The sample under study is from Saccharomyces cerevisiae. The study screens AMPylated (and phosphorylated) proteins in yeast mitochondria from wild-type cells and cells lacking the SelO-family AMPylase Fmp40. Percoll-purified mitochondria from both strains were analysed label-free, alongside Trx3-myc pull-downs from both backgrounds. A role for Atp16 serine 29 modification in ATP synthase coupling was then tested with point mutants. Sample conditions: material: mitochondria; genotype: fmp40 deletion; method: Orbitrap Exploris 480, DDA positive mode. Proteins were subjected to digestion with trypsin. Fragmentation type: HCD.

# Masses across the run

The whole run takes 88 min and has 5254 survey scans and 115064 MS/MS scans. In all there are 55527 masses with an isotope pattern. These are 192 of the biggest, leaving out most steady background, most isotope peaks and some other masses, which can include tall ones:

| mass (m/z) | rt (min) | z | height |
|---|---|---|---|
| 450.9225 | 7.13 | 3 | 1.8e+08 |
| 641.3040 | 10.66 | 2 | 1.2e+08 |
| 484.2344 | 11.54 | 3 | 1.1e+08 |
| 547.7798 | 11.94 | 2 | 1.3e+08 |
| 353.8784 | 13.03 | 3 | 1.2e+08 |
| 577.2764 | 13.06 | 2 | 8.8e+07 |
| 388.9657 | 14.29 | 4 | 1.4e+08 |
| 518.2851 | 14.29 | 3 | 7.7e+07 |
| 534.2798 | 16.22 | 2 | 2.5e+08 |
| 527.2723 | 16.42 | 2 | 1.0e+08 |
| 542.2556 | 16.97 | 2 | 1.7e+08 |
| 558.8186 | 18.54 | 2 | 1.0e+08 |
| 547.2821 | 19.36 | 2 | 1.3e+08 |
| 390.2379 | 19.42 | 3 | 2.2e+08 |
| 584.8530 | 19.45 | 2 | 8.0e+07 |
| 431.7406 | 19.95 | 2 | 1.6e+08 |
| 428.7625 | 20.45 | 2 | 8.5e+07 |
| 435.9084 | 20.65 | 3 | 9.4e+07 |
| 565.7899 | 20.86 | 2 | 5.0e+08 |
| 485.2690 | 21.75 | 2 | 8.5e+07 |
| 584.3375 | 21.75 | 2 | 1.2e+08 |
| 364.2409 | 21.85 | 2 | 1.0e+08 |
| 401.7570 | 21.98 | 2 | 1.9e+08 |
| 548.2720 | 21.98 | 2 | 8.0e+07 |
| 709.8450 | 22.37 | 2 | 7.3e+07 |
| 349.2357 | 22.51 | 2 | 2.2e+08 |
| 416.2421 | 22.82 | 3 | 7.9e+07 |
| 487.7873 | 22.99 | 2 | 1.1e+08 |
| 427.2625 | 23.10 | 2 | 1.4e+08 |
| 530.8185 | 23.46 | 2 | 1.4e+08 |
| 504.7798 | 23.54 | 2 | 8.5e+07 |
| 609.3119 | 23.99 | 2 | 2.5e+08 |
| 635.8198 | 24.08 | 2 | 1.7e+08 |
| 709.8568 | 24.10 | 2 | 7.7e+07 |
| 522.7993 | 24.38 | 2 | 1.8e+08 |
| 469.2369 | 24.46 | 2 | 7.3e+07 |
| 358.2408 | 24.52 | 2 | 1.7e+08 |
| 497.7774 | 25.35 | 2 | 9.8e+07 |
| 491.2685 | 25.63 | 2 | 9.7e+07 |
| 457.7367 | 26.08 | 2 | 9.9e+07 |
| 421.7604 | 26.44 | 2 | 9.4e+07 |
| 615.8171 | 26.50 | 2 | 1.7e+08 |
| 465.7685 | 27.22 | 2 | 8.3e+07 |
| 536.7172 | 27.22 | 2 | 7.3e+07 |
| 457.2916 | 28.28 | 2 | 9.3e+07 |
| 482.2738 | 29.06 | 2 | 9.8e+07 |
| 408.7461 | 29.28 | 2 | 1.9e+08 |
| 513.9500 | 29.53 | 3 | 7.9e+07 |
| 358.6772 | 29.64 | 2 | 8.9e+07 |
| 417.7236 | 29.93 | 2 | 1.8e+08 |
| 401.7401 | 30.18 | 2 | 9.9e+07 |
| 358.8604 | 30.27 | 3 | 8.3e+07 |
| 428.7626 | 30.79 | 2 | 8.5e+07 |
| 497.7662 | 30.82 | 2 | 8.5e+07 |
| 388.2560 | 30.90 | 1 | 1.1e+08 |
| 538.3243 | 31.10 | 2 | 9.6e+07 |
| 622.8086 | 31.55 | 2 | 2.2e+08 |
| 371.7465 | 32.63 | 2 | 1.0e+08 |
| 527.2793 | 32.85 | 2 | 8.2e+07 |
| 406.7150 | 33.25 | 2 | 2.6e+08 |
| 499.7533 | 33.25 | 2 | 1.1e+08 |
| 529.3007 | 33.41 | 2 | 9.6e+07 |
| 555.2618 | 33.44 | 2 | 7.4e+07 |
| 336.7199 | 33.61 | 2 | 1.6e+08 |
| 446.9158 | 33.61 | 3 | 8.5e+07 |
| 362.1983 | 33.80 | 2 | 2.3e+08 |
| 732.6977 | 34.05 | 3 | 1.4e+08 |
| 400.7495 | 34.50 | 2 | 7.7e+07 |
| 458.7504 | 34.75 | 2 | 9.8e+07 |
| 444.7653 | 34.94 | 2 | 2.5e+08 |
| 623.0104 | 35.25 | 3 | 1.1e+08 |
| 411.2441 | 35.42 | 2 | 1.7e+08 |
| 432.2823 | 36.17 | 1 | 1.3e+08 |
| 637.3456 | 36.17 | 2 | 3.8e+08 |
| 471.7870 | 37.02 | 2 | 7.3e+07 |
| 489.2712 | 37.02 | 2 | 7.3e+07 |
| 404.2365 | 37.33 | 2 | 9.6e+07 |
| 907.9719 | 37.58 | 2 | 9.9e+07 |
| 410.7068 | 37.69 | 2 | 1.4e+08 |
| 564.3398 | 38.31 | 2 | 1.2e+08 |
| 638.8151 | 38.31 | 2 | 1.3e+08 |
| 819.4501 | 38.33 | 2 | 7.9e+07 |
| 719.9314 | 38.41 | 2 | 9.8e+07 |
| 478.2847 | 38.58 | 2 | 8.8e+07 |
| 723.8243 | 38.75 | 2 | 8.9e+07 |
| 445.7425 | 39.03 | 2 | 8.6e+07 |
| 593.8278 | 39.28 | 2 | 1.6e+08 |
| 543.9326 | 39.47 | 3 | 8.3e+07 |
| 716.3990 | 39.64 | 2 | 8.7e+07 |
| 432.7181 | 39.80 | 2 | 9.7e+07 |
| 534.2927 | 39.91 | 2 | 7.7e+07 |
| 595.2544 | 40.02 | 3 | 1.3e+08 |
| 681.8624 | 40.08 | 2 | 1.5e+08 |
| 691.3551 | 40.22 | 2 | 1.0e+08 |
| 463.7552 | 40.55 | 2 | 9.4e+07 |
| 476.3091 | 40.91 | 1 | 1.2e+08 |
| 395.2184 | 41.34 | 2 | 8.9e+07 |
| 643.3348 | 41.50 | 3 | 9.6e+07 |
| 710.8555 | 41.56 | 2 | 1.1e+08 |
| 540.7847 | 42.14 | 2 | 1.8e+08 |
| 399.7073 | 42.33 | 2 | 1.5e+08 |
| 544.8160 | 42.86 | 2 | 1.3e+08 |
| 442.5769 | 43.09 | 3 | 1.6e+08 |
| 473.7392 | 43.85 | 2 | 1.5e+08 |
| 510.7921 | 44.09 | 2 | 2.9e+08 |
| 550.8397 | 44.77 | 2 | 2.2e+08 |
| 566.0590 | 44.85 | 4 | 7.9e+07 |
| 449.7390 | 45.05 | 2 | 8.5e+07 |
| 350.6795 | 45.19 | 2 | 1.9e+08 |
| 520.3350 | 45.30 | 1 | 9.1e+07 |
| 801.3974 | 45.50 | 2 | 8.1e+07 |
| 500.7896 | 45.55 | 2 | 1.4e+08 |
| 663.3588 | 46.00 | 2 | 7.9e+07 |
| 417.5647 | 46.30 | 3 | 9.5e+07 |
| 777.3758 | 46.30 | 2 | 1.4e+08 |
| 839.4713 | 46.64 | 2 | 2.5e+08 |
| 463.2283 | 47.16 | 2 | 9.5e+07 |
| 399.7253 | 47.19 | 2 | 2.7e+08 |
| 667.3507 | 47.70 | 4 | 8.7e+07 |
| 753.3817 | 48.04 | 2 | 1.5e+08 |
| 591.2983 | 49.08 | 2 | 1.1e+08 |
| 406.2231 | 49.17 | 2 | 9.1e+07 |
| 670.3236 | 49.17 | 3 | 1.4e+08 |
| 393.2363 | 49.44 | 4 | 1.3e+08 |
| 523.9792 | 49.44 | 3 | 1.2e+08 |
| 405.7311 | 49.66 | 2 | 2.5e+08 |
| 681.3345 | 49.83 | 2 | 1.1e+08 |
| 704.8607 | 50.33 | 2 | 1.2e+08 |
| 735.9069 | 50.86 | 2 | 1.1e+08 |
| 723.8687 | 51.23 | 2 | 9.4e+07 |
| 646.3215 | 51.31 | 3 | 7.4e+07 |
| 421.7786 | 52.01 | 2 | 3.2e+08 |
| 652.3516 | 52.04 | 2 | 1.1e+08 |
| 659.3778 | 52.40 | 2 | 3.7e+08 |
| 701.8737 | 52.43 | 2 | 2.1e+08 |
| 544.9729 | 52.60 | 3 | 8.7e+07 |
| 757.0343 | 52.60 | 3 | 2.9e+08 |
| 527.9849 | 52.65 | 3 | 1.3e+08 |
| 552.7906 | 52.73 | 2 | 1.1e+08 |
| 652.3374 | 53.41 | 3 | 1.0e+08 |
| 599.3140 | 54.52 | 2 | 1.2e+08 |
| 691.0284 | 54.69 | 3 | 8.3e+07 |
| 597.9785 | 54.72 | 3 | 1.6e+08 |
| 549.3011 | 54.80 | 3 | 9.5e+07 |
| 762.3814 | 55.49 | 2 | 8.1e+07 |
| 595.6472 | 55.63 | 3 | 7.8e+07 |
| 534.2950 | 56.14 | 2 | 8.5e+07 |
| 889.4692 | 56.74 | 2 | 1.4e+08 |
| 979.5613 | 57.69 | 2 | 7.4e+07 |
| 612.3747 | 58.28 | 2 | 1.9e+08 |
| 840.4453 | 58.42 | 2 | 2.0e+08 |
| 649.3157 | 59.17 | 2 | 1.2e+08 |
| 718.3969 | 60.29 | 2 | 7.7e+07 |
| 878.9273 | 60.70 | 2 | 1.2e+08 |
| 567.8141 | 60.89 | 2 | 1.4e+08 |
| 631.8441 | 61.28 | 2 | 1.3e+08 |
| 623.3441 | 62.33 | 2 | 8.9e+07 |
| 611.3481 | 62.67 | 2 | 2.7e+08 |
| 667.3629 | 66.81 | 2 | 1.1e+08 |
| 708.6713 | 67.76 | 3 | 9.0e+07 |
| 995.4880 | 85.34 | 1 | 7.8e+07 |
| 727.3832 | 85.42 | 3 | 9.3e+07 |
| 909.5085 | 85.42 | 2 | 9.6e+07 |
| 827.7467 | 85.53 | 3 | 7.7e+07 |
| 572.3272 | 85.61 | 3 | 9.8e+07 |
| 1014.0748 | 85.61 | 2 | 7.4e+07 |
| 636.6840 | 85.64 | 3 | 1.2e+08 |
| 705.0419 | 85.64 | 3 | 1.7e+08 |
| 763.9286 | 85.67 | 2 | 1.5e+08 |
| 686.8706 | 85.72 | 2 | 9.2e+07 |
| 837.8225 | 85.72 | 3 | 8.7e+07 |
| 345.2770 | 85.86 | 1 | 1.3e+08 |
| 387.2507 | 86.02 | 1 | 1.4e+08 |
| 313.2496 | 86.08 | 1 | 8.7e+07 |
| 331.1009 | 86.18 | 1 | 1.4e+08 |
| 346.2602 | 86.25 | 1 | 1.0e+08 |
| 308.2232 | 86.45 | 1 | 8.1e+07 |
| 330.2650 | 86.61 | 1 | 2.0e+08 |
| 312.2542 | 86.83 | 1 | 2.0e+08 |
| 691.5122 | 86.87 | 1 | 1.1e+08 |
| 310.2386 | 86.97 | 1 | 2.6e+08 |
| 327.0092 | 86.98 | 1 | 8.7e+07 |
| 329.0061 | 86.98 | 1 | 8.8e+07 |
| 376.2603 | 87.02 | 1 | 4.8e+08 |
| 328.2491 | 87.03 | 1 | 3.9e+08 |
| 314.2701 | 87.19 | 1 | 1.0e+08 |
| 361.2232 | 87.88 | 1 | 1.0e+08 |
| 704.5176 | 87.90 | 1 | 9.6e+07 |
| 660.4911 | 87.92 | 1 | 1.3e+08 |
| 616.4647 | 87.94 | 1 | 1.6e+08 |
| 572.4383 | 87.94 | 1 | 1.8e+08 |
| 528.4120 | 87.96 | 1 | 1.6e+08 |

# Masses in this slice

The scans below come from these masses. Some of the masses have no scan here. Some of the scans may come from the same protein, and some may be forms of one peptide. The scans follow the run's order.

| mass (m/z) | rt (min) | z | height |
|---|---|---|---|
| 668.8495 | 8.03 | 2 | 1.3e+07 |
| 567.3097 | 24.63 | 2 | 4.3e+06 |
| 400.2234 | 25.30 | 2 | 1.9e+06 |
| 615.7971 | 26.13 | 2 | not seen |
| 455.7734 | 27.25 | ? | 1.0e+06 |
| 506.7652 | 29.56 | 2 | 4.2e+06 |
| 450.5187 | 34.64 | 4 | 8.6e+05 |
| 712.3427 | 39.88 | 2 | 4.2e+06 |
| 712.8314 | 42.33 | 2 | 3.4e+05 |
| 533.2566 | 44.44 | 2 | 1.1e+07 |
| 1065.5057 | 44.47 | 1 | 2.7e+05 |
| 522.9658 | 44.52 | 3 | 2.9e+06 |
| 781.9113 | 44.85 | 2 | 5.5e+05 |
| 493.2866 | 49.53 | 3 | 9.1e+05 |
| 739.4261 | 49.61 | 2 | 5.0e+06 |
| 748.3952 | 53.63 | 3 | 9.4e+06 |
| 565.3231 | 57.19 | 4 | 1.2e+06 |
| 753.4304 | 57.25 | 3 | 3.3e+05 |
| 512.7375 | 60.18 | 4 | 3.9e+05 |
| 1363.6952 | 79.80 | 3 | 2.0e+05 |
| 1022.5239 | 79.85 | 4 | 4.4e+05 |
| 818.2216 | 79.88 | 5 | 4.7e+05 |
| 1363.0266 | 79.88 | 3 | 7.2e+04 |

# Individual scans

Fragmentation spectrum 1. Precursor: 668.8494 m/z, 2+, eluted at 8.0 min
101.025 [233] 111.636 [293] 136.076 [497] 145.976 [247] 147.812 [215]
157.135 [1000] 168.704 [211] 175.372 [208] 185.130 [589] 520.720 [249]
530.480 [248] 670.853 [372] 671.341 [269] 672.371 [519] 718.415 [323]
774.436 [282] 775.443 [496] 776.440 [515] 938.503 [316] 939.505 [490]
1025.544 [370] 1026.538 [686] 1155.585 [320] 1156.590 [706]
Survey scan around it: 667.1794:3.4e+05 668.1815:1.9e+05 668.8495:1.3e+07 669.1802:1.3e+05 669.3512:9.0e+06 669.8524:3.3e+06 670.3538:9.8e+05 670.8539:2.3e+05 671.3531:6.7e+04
Peptide: no confident match

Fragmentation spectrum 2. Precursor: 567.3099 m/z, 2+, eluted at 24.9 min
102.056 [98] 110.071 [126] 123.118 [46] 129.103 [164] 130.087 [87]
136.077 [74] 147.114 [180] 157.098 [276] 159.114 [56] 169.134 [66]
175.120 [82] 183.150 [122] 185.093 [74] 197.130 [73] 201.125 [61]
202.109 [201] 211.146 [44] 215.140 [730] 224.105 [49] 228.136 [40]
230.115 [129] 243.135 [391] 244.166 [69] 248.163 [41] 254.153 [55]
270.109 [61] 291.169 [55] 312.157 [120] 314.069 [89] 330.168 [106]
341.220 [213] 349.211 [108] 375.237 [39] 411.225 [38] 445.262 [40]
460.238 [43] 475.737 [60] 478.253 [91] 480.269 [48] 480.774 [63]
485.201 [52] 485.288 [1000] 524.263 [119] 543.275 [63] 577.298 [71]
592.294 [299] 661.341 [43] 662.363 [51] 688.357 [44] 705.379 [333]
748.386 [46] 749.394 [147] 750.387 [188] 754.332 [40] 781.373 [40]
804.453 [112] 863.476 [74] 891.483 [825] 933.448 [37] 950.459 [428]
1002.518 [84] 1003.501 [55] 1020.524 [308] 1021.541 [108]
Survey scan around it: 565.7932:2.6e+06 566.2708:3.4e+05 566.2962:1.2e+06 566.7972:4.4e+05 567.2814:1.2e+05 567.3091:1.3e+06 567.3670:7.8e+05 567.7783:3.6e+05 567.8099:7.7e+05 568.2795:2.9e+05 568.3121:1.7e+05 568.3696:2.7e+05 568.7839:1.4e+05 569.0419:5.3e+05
Peptide: IESVLNETTK - secure
Ion assignments: 891.483: y8; 215.140: a2; 243.135: b2; 705.379: y6; 1020.524: y9; 592.294: y5; 147.114: y1; 129.103: y1-H2O; 312.157: b3-H2O; 804.453: y7; 349.211: y3; 330.168: b3; 102.056: E immonium; 478.253: y4; 130.087: y1-NH3; 1002.518: y9-H2O; 1003.501: y9-NH3; 688.357: y6-NH3; 460.238: y4-H2O; 248.163: y2; 228.136: internal-LN; 411.225: b4-H2O

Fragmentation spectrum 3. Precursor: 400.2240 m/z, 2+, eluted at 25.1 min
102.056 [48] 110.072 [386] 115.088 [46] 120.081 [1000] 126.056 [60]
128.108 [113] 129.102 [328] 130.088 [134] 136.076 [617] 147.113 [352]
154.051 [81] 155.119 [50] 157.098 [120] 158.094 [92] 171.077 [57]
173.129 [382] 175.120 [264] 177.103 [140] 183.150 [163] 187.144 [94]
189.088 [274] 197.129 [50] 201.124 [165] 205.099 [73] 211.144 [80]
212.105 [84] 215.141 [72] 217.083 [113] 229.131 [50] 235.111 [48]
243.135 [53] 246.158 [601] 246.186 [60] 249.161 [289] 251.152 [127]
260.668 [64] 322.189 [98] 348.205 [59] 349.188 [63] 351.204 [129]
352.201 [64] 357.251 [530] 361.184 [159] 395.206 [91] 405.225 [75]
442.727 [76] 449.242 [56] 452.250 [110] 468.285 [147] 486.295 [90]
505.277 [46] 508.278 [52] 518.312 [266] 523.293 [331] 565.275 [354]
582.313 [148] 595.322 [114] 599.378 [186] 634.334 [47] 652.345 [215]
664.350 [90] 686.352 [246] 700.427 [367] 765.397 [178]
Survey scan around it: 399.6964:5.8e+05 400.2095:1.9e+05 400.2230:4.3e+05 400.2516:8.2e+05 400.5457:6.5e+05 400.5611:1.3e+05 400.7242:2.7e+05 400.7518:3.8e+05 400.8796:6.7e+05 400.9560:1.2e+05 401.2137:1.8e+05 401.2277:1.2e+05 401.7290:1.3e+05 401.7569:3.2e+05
Peptide: LYATGFK - secure
Ion assignments: 120.081: F immonium; 136.076: Y immonium; 147.113: y1; 523.293: y5; 129.102: y1-H2O; 249.161: a2; 686.352: y6; 130.088: y1-NH3; 351.204: y3; 452.250: y4; 449.242: b4; 505.277: y5-H2O

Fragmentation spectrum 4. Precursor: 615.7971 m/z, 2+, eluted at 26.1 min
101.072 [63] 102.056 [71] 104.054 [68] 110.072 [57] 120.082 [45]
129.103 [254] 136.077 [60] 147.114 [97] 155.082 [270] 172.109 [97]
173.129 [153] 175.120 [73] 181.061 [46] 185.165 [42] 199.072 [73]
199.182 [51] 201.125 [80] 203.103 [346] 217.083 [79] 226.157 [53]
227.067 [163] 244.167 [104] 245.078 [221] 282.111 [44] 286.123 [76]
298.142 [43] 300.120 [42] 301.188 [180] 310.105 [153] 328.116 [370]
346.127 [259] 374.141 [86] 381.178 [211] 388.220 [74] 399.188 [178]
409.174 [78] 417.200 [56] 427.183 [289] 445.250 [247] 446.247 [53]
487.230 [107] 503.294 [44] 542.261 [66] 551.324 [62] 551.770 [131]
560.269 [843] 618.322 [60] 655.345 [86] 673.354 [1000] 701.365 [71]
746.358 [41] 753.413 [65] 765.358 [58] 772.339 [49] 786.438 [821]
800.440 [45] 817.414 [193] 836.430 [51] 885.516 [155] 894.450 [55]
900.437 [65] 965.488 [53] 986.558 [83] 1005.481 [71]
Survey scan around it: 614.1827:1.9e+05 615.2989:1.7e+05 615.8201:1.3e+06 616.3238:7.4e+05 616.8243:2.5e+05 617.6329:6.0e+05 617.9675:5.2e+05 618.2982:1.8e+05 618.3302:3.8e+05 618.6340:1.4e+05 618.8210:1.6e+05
Peptide: GAPGMPEM[+15.9949]LKPS - uncertain
Ion assignments: 203.103: y2; 817.414: y7; 551.770: y10(2+); 1005.481: y9; 102.056: E immonium; 104.054: M immonium; 753.413: y7-CH4SO; 101.072: a2

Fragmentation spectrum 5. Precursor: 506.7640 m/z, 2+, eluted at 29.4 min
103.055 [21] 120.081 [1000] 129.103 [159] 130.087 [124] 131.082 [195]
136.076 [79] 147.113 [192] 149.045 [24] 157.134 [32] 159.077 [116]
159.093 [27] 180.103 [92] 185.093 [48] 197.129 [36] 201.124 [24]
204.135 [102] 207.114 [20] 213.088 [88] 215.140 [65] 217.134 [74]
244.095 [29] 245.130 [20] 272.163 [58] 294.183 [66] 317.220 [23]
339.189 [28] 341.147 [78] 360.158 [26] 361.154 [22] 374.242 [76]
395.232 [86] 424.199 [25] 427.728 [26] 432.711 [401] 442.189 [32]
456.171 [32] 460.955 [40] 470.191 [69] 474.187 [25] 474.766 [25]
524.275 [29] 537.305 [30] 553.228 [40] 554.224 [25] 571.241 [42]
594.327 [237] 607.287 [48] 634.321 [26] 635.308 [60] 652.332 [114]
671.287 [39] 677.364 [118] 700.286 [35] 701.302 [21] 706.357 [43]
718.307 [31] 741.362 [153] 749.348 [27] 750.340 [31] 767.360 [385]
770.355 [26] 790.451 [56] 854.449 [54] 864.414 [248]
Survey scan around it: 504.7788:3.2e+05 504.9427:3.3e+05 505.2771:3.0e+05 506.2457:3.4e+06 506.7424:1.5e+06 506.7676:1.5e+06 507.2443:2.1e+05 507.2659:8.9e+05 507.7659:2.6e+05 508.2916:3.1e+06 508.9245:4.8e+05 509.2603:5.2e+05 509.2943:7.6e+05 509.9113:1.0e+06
Peptide: SALM[+15.9949]GYGLGK - secure
Ion assignments: 594.327: y6; 131.082: a2; 147.113: y1; 129.103: y1-H2O; 741.362: y7; 130.087: y1-NH3; 677.364: y7-CH4SO; 159.077: b2; 204.135: y2; 136.076: Y immonium; 374.242: y4; 272.163: b3; 790.451: y8-CH4SO; 854.449: y8; 537.305: y5; 427.728: y8(2+); 474.766: prec-CH4SO(2+); 317.220: y3

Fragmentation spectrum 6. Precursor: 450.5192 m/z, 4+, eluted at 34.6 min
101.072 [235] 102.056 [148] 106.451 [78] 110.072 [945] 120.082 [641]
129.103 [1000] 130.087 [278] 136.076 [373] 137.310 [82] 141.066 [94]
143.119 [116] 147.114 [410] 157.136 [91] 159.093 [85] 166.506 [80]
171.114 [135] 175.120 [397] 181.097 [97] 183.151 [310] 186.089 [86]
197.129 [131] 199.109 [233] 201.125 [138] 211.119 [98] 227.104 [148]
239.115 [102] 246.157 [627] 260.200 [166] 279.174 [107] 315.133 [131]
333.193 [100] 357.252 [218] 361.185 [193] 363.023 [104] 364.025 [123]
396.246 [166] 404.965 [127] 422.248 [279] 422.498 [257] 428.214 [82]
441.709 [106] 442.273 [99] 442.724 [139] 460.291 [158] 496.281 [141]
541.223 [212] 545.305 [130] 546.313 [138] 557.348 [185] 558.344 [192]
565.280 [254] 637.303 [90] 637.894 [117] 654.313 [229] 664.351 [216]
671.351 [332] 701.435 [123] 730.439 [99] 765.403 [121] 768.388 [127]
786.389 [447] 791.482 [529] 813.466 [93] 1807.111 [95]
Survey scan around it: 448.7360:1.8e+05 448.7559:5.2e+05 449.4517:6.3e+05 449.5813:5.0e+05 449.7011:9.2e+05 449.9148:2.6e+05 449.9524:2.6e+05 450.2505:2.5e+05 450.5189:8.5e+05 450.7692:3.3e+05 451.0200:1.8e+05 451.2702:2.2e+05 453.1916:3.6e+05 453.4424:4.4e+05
Peptide: LPEGQEIIKPLSHPIK - secure
Ion assignments: 129.103: y1-H2O; 110.072: H immonium; 791.482: y7; 147.114: y1; 183.151: a2; 422.248: y15(4+); 130.087: y1-NH3; 422.498: y15(4+) iso1; 101.072: Q immonium; 654.313: b6; 357.252: y3; 260.200: y2; 396.246: y7(2+); 460.291: y8(2+); 102.056: E immonium; 496.281: b9-NH3(2+); 315.133: internal-EGQ; 637.894: y11(2+); 730.439: y13(2+); 428.214: internal-GQEI

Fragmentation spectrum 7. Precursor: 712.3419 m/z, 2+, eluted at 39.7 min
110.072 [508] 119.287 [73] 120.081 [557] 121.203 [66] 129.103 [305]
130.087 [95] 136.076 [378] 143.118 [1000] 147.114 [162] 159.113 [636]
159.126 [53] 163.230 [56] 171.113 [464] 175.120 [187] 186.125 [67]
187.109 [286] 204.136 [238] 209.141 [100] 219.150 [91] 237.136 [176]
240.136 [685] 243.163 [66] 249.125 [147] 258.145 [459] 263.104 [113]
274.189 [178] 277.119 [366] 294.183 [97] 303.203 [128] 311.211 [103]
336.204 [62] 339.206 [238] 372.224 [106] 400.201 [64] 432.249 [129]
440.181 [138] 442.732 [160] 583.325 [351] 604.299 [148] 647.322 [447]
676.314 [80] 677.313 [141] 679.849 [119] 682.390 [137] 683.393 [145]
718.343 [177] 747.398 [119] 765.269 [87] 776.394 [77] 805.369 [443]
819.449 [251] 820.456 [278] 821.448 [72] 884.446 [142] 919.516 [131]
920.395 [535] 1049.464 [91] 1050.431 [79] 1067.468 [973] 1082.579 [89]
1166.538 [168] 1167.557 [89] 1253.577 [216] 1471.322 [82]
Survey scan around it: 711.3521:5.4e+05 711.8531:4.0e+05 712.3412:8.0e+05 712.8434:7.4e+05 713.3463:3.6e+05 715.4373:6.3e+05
Peptide: GISVFDSNGDEVGK - secure
Ion assignments: 143.118: a2; 1067.468: y10; 240.136: b3-H2O; 120.081: F immonium; 920.395: y9; 171.113: b2; 258.145: b3; 805.369: y8; 129.103: y1-H2O; 187.109: y2-NH3; 204.136: y2; 339.206: b4-H2O; 1253.577: y12; 718.343: y7; 1166.538: y11; 147.114: y1; 604.299: y6; 432.249: y4; 303.203: y3; 263.104: internal-FD; 130.087: y1-NH3; 1049.464: y10-H2O; 1050.431: y10-NH3; 186.125: y2-H2O

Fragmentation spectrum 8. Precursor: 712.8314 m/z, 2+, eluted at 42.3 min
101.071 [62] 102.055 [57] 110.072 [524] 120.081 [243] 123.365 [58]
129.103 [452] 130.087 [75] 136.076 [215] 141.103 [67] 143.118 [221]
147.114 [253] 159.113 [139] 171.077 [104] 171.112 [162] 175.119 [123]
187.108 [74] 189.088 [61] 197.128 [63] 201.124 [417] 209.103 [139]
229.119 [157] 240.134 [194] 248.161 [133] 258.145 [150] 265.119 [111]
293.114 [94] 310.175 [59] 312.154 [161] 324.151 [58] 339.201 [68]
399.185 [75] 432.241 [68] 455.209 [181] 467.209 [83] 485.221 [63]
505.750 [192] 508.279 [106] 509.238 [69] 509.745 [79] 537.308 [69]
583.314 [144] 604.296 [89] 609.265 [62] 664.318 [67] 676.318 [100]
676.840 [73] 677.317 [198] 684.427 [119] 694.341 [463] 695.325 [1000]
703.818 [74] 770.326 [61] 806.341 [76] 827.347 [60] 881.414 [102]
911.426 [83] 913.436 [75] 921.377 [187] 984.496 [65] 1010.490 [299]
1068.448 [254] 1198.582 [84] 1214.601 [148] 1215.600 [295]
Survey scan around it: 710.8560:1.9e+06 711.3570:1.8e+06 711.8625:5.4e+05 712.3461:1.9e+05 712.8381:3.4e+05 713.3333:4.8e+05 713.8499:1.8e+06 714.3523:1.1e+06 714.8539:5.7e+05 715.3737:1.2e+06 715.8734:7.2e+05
Compared with scan 7, the neutral mass is about 0.98 Da heavier. Shared peaks include scan 7's b2, b3, y1, y4 and y6. Shifted by that mass: scan 7's y8 to 806.341, y9 to 921.377, y10 to 1068.448.
Peptide: GISVFDSN[+0.9840]GDEVGK - probable
Ion assignments: 129.103: y1-H2O; 1068.448: y10; 147.114: y1; 120.081: F immonium; 143.118: a2; 240.134: b3-H2O; 921.377: y9; 171.112: b2; 258.145: b3; 604.296: y6; 806.341: y8; 130.087: y1-NH3; 703.818: prec-H2O(2+); 187.108: y2-NH3; 339.201: b4-H2O; 432.241: y4; 102.055: E immonium

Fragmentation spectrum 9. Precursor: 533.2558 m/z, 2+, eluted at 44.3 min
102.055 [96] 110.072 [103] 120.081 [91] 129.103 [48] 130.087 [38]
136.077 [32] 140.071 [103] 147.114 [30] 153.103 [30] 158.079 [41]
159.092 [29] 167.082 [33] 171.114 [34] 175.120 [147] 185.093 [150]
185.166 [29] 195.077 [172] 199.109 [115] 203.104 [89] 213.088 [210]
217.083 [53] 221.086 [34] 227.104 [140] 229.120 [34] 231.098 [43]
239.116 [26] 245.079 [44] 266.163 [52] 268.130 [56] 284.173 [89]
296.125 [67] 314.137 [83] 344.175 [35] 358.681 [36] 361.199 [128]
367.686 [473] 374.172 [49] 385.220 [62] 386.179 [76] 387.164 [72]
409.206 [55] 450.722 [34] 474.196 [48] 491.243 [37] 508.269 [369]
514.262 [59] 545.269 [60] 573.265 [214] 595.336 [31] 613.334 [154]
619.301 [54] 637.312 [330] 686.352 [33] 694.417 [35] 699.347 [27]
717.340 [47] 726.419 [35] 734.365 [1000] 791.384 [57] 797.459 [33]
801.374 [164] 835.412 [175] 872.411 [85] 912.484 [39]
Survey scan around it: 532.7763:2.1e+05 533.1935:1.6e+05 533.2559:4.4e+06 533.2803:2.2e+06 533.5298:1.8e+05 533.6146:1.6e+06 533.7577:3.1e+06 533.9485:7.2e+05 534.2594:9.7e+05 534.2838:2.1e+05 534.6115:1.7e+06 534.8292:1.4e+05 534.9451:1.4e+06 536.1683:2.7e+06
Peptide: ETTPEFWR - secure
Ion assignments: 734.365: y5; 367.686: y5(2+); 508.269: y3; 637.312: y4; 213.088: b2-H2O; 835.412: y6; 175.120: y1; 227.104: internal-PE; 361.199: y2; 199.109: internal-TP; 102.055: a1; 120.081: F immonium; 203.104: a2; 314.137: b3-H2O; 409.206: y6-H2O(2+); 619.301: y4-H2O; 374.172: internal-PEF; 717.340: y5-NH3; 231.098: b2; 491.243: y3-NH3; 358.681: y5-H2O(2+); 344.175: y2-NH3; 171.114: internal-TP-CO; 159.092: W immonium

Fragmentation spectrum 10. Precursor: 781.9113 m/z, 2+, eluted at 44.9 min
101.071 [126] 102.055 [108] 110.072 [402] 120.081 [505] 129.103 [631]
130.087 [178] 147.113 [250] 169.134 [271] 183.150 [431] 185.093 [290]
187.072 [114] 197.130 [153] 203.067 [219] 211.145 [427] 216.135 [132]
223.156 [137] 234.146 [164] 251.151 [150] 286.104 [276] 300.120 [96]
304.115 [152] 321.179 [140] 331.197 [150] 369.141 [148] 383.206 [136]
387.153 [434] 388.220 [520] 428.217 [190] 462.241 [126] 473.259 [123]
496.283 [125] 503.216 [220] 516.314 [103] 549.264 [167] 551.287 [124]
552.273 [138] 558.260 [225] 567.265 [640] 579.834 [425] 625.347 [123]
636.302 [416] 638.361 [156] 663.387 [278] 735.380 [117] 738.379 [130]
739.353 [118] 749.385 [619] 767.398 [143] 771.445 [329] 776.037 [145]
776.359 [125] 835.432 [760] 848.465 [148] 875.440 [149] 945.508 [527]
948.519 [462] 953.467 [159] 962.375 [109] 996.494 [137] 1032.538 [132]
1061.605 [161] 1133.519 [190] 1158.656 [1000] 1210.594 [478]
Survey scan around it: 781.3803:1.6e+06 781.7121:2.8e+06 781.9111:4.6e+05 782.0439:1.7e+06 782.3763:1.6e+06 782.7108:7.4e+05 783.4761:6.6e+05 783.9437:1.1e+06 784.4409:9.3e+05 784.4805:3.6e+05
Peptide: SDTTPLIGDFKPSGK - secure
Ion assignments: 1158.656: y11; 835.432: y8; 129.103: y1-H2O; 388.220: y4; 120.081: F immonium; 948.519: y9; 387.153: b4-H2O; 579.834: y11(2+); 663.387: y6; 286.104: b3-H2O; 147.113: y1; 203.067: b2; 130.087: y1-NH3; 1061.605: y10; 304.115: b3; 767.398: b8-H2O; 516.314: y5

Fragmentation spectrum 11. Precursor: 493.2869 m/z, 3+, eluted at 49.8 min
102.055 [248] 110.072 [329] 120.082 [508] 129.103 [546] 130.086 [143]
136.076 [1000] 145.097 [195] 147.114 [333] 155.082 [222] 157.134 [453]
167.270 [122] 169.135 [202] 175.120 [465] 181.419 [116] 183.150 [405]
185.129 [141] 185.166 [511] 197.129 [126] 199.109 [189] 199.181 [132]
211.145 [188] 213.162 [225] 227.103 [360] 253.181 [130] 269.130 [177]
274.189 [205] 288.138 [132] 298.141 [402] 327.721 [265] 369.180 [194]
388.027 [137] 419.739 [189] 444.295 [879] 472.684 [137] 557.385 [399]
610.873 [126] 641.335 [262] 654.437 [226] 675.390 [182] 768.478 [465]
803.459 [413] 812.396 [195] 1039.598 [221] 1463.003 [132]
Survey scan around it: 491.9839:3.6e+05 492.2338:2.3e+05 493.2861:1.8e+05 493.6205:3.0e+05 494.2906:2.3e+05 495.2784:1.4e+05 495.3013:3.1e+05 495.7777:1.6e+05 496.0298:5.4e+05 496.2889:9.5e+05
Peptide: IVPEAAEGGPIGLVR - secure
Ion assignments: 444.295: y4; 185.166: a2; 768.478: y8; 175.120: y1; 298.141: internal-PEA; 557.385: y5; 327.721: y6(2+); 102.055: E immonium; 654.437: y6; 213.162: b2; 1039.598: y11; 274.189: y2; 369.180: internal-PEAA

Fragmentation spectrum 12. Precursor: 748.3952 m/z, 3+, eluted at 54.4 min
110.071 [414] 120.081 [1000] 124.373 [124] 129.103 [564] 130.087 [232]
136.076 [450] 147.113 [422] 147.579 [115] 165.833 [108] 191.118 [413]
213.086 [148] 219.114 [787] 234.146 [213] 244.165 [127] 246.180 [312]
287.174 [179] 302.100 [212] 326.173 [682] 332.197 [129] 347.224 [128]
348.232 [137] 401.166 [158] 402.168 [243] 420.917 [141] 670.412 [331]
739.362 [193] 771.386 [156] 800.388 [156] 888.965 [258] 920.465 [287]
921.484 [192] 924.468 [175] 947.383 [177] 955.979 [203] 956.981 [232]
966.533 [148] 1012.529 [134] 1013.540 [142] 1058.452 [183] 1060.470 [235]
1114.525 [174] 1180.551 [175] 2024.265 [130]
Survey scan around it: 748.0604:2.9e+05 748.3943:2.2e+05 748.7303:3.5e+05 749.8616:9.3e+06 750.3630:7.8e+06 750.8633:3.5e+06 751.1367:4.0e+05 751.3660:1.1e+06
Peptide: FAIQDNHHITKVTENLFSK via the M+1 peak - uncertain
Ion assignments: 120.081: F immonium; 219.114: b2; 129.103: y1-H2O; 147.113: y1; 110.071: H immonium; 191.118: a2; 920.465: y8-NH3; 130.087: y1-NH3; 234.146: y2; 955.979: y16(2+); 1012.529: y17(2+); 332.197: b3

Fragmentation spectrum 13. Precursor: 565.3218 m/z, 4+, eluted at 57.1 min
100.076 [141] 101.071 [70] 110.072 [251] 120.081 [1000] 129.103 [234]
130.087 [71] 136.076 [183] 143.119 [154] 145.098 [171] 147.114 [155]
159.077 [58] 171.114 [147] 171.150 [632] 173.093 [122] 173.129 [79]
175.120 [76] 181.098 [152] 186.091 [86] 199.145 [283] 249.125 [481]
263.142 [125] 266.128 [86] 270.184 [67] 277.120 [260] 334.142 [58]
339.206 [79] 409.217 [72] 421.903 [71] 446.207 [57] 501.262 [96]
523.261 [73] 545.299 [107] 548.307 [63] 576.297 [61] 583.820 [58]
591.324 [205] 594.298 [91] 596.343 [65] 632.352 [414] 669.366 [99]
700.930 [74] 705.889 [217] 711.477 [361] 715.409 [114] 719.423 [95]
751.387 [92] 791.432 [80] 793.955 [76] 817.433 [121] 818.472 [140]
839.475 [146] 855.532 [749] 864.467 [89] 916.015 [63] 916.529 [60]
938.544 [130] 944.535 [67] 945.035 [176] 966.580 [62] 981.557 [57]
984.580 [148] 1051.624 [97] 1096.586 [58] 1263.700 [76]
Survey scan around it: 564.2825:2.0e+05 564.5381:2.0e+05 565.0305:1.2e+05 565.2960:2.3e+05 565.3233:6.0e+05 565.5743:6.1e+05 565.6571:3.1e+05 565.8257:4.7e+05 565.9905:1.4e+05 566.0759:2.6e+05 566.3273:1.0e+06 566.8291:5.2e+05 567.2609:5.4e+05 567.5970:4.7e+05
Peptide: VVATGGSTNAVLHLVAVAHSAGVK - probable
Ion assignments: 171.150: a2; 199.145: b2; 110.072: H immonium; 129.103: y1-H2O; 147.114: y1; 839.475: y9; 938.544: y10; 669.366: y7; 1051.624: y11; 700.930: y14(2+); 130.087: y1-NH3; 270.184: b3; 944.535: y20(2+); 916.015: y19(2+)

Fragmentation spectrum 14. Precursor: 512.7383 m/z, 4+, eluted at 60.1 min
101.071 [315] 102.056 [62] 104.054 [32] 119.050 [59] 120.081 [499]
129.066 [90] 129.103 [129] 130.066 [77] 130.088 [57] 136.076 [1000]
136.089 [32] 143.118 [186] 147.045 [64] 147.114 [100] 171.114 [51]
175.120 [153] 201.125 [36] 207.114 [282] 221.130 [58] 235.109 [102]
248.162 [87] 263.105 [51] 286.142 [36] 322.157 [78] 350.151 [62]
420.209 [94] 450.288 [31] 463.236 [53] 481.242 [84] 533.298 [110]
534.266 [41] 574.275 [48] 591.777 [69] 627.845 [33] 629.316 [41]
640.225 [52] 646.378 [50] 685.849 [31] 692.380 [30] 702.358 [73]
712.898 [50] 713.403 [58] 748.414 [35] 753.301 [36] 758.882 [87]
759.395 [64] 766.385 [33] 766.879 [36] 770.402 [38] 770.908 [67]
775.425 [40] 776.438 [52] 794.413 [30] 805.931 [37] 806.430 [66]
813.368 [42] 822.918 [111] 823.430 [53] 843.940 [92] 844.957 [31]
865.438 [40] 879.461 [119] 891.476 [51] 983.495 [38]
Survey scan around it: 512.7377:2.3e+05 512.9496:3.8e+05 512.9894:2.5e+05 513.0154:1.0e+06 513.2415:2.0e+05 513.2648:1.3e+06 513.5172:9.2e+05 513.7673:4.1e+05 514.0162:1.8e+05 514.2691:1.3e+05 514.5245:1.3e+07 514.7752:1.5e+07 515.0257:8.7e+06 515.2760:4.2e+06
Peptide: DHEEELIDAMYKDFHR - secure
Ion assignments: 136.076: Y immonium; 120.081: F immonium; 175.120: y1; 591.777: y9(2+); 102.056: E immonium; 640.225: b5; 574.275: y4; 534.266: y8(2+); 865.438: y6; 753.301: b6; 104.054: M immonium
Looks chimeric with: ETHIPLAEILGDTK, charge 3, m/z 512.95; its peaks: 147.114: y1; 248.162: y2; 420.209: y4; 481.242: b4; 533.298: y5; 646.378: y6; 775.425: y7

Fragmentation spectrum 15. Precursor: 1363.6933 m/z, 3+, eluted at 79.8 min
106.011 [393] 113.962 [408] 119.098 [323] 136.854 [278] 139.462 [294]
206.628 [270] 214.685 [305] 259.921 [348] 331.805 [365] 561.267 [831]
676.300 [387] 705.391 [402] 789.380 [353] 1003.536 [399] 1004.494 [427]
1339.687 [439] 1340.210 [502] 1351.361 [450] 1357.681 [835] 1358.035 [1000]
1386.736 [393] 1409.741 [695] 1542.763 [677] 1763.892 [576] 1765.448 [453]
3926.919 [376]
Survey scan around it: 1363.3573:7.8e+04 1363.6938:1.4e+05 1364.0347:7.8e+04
Peptide: FSGGSHGFLIGHIVPEAAEGGPIGLVRDGDEIIIDADNNK via the M+2 peak - uncertain
Ion assignments: 561.267: y5; 1409.741: b14; 1542.763: y30(2+); 1763.892: b35(2+); 1339.687: y26(2+); 676.300: y6; 789.380: y7

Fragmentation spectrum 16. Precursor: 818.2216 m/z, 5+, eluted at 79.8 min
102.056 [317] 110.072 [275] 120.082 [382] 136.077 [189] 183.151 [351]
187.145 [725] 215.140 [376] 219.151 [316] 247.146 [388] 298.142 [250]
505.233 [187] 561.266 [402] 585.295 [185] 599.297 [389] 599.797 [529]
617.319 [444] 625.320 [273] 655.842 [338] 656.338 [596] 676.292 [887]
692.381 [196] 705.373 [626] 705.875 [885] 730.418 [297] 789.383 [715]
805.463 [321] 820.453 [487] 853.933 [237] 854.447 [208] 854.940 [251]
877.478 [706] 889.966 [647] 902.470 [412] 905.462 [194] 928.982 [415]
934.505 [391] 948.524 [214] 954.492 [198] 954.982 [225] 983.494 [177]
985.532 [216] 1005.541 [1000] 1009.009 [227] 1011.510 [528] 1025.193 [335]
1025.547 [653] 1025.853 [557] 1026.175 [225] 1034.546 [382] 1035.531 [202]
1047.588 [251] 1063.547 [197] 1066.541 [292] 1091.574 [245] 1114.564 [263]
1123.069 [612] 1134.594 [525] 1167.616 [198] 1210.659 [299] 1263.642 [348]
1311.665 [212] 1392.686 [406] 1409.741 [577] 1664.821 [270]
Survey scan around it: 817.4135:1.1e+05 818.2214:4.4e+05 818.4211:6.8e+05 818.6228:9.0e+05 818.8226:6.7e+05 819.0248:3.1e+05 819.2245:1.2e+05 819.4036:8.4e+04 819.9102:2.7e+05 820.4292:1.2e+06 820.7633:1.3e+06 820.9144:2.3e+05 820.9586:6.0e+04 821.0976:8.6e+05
Peptide: FSGGSHGFLIGHIVPEAAEGGPIGLVRDGDEIIIDADNNK - probable
Ion assignments: 676.292: y6; 705.875: b14(2+) iso1; 789.383: y7; 1025.547: y19-NH3(2+); 705.373: b14(2+); 1409.741: b14; 599.797: b12(2+) iso1; 928.982: y17(2+); 902.470: y8; 561.266: y5; 599.297: b12(2+); 120.082: F immonium; 655.842: b13(2+); 102.056: E immonium; 1066.541: y31(3+); 110.072: H immonium; 298.142: internal-PEA; 853.933: b17(2+); 985.532: y18(2+)

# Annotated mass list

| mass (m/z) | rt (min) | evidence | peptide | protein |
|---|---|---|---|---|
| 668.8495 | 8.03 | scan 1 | no label | - |
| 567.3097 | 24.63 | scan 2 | IESVLNETTK | HFD1 |
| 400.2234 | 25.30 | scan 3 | LYATGFK | ILV3 |
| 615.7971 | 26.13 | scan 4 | GAPGMPEM[+15.9949]LKPS (uncertain) | ILV3, if the peptide is right |
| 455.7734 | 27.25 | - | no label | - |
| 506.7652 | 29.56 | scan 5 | SALM[+15.9949]GYGLGK | ILV3 |
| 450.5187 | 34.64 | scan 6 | LPEGQEIIKPLSHPIK | ILV3 |
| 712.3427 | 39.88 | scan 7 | GISVFDSNGDEVGK | FSF1 |
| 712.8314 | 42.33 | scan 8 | GISVFDSN[+0.9840]GDEVGK | FSF1 |
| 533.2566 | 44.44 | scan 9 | ETTPEFWR | FSF1 |
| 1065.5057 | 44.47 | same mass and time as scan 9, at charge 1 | ETTPEFWR | FSF1 |
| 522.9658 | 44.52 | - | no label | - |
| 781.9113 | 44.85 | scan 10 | SDTTPLIGDFKPSGK | ILV3 |
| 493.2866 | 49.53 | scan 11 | IVPEAAEGGPIGLVR | ILV3 |
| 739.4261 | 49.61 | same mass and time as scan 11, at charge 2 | IVPEAAEGGPIGLVR | ILV3 |
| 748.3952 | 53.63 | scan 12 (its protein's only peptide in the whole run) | FAIQDNHHITKVTENLFSK via the M+1 peak (uncertain) | POM152, if the peptide is right (rests on one peptide) |
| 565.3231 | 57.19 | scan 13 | VVATGGSTNAVLHLVAVAHSAGVK | ILV3 |
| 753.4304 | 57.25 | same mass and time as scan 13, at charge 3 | VVATGGSTNAVLHLVAVAHSAGVK | ILV3 |
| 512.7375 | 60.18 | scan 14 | DHEEELIDAMYKDFHR | HFD1 |
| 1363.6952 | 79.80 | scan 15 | FSGGSHGFLIGHIVPEAAEGGPIGLVRDGDEIIIDADNNK via the M+2 peak (uncertain) | ILV3, if the peptide is right |
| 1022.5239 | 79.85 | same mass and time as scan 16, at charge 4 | FSGGSHGFLIGHIVPEAAEGGPIGLVRDGDEIIIDADNNK | ILV3 |
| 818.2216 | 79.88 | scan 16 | FSGGSHGFLIGHIVPEAAEGGPIGLVRDGDEIIIDADNNK | ILV3 |
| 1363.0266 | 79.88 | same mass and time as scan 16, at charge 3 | FSGGSHGFLIGHIVPEAAEGGPIGLVRDGDEIIIDADNNK | ILV3 |

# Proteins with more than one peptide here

- Scans 2 and 14: 2 peptides of Fatty aldehyde dehydrogenase HFD1 (HFD1, Q04458). These scans cover residues 62-77 and 80-89 of its 532 residues.
- Scans 3, 5, 6, 10, 11, 13 and 16: 7 peptides of Dihydroxy-acid dehydratase, mitochondrial (ILV3, P39522). These scans cover residues 43-49, 291-314, 324-338, 385-400, 480-489 and 499-538 of its 585 residues. Scans 4 and 15 may belong here too.
- Scans 7, 8 and 9: 2 peptides of Sideroflexin FSF1 (FSF1, Q12029). These scans cover residues 61-68 and 209-222 of its 327 residues.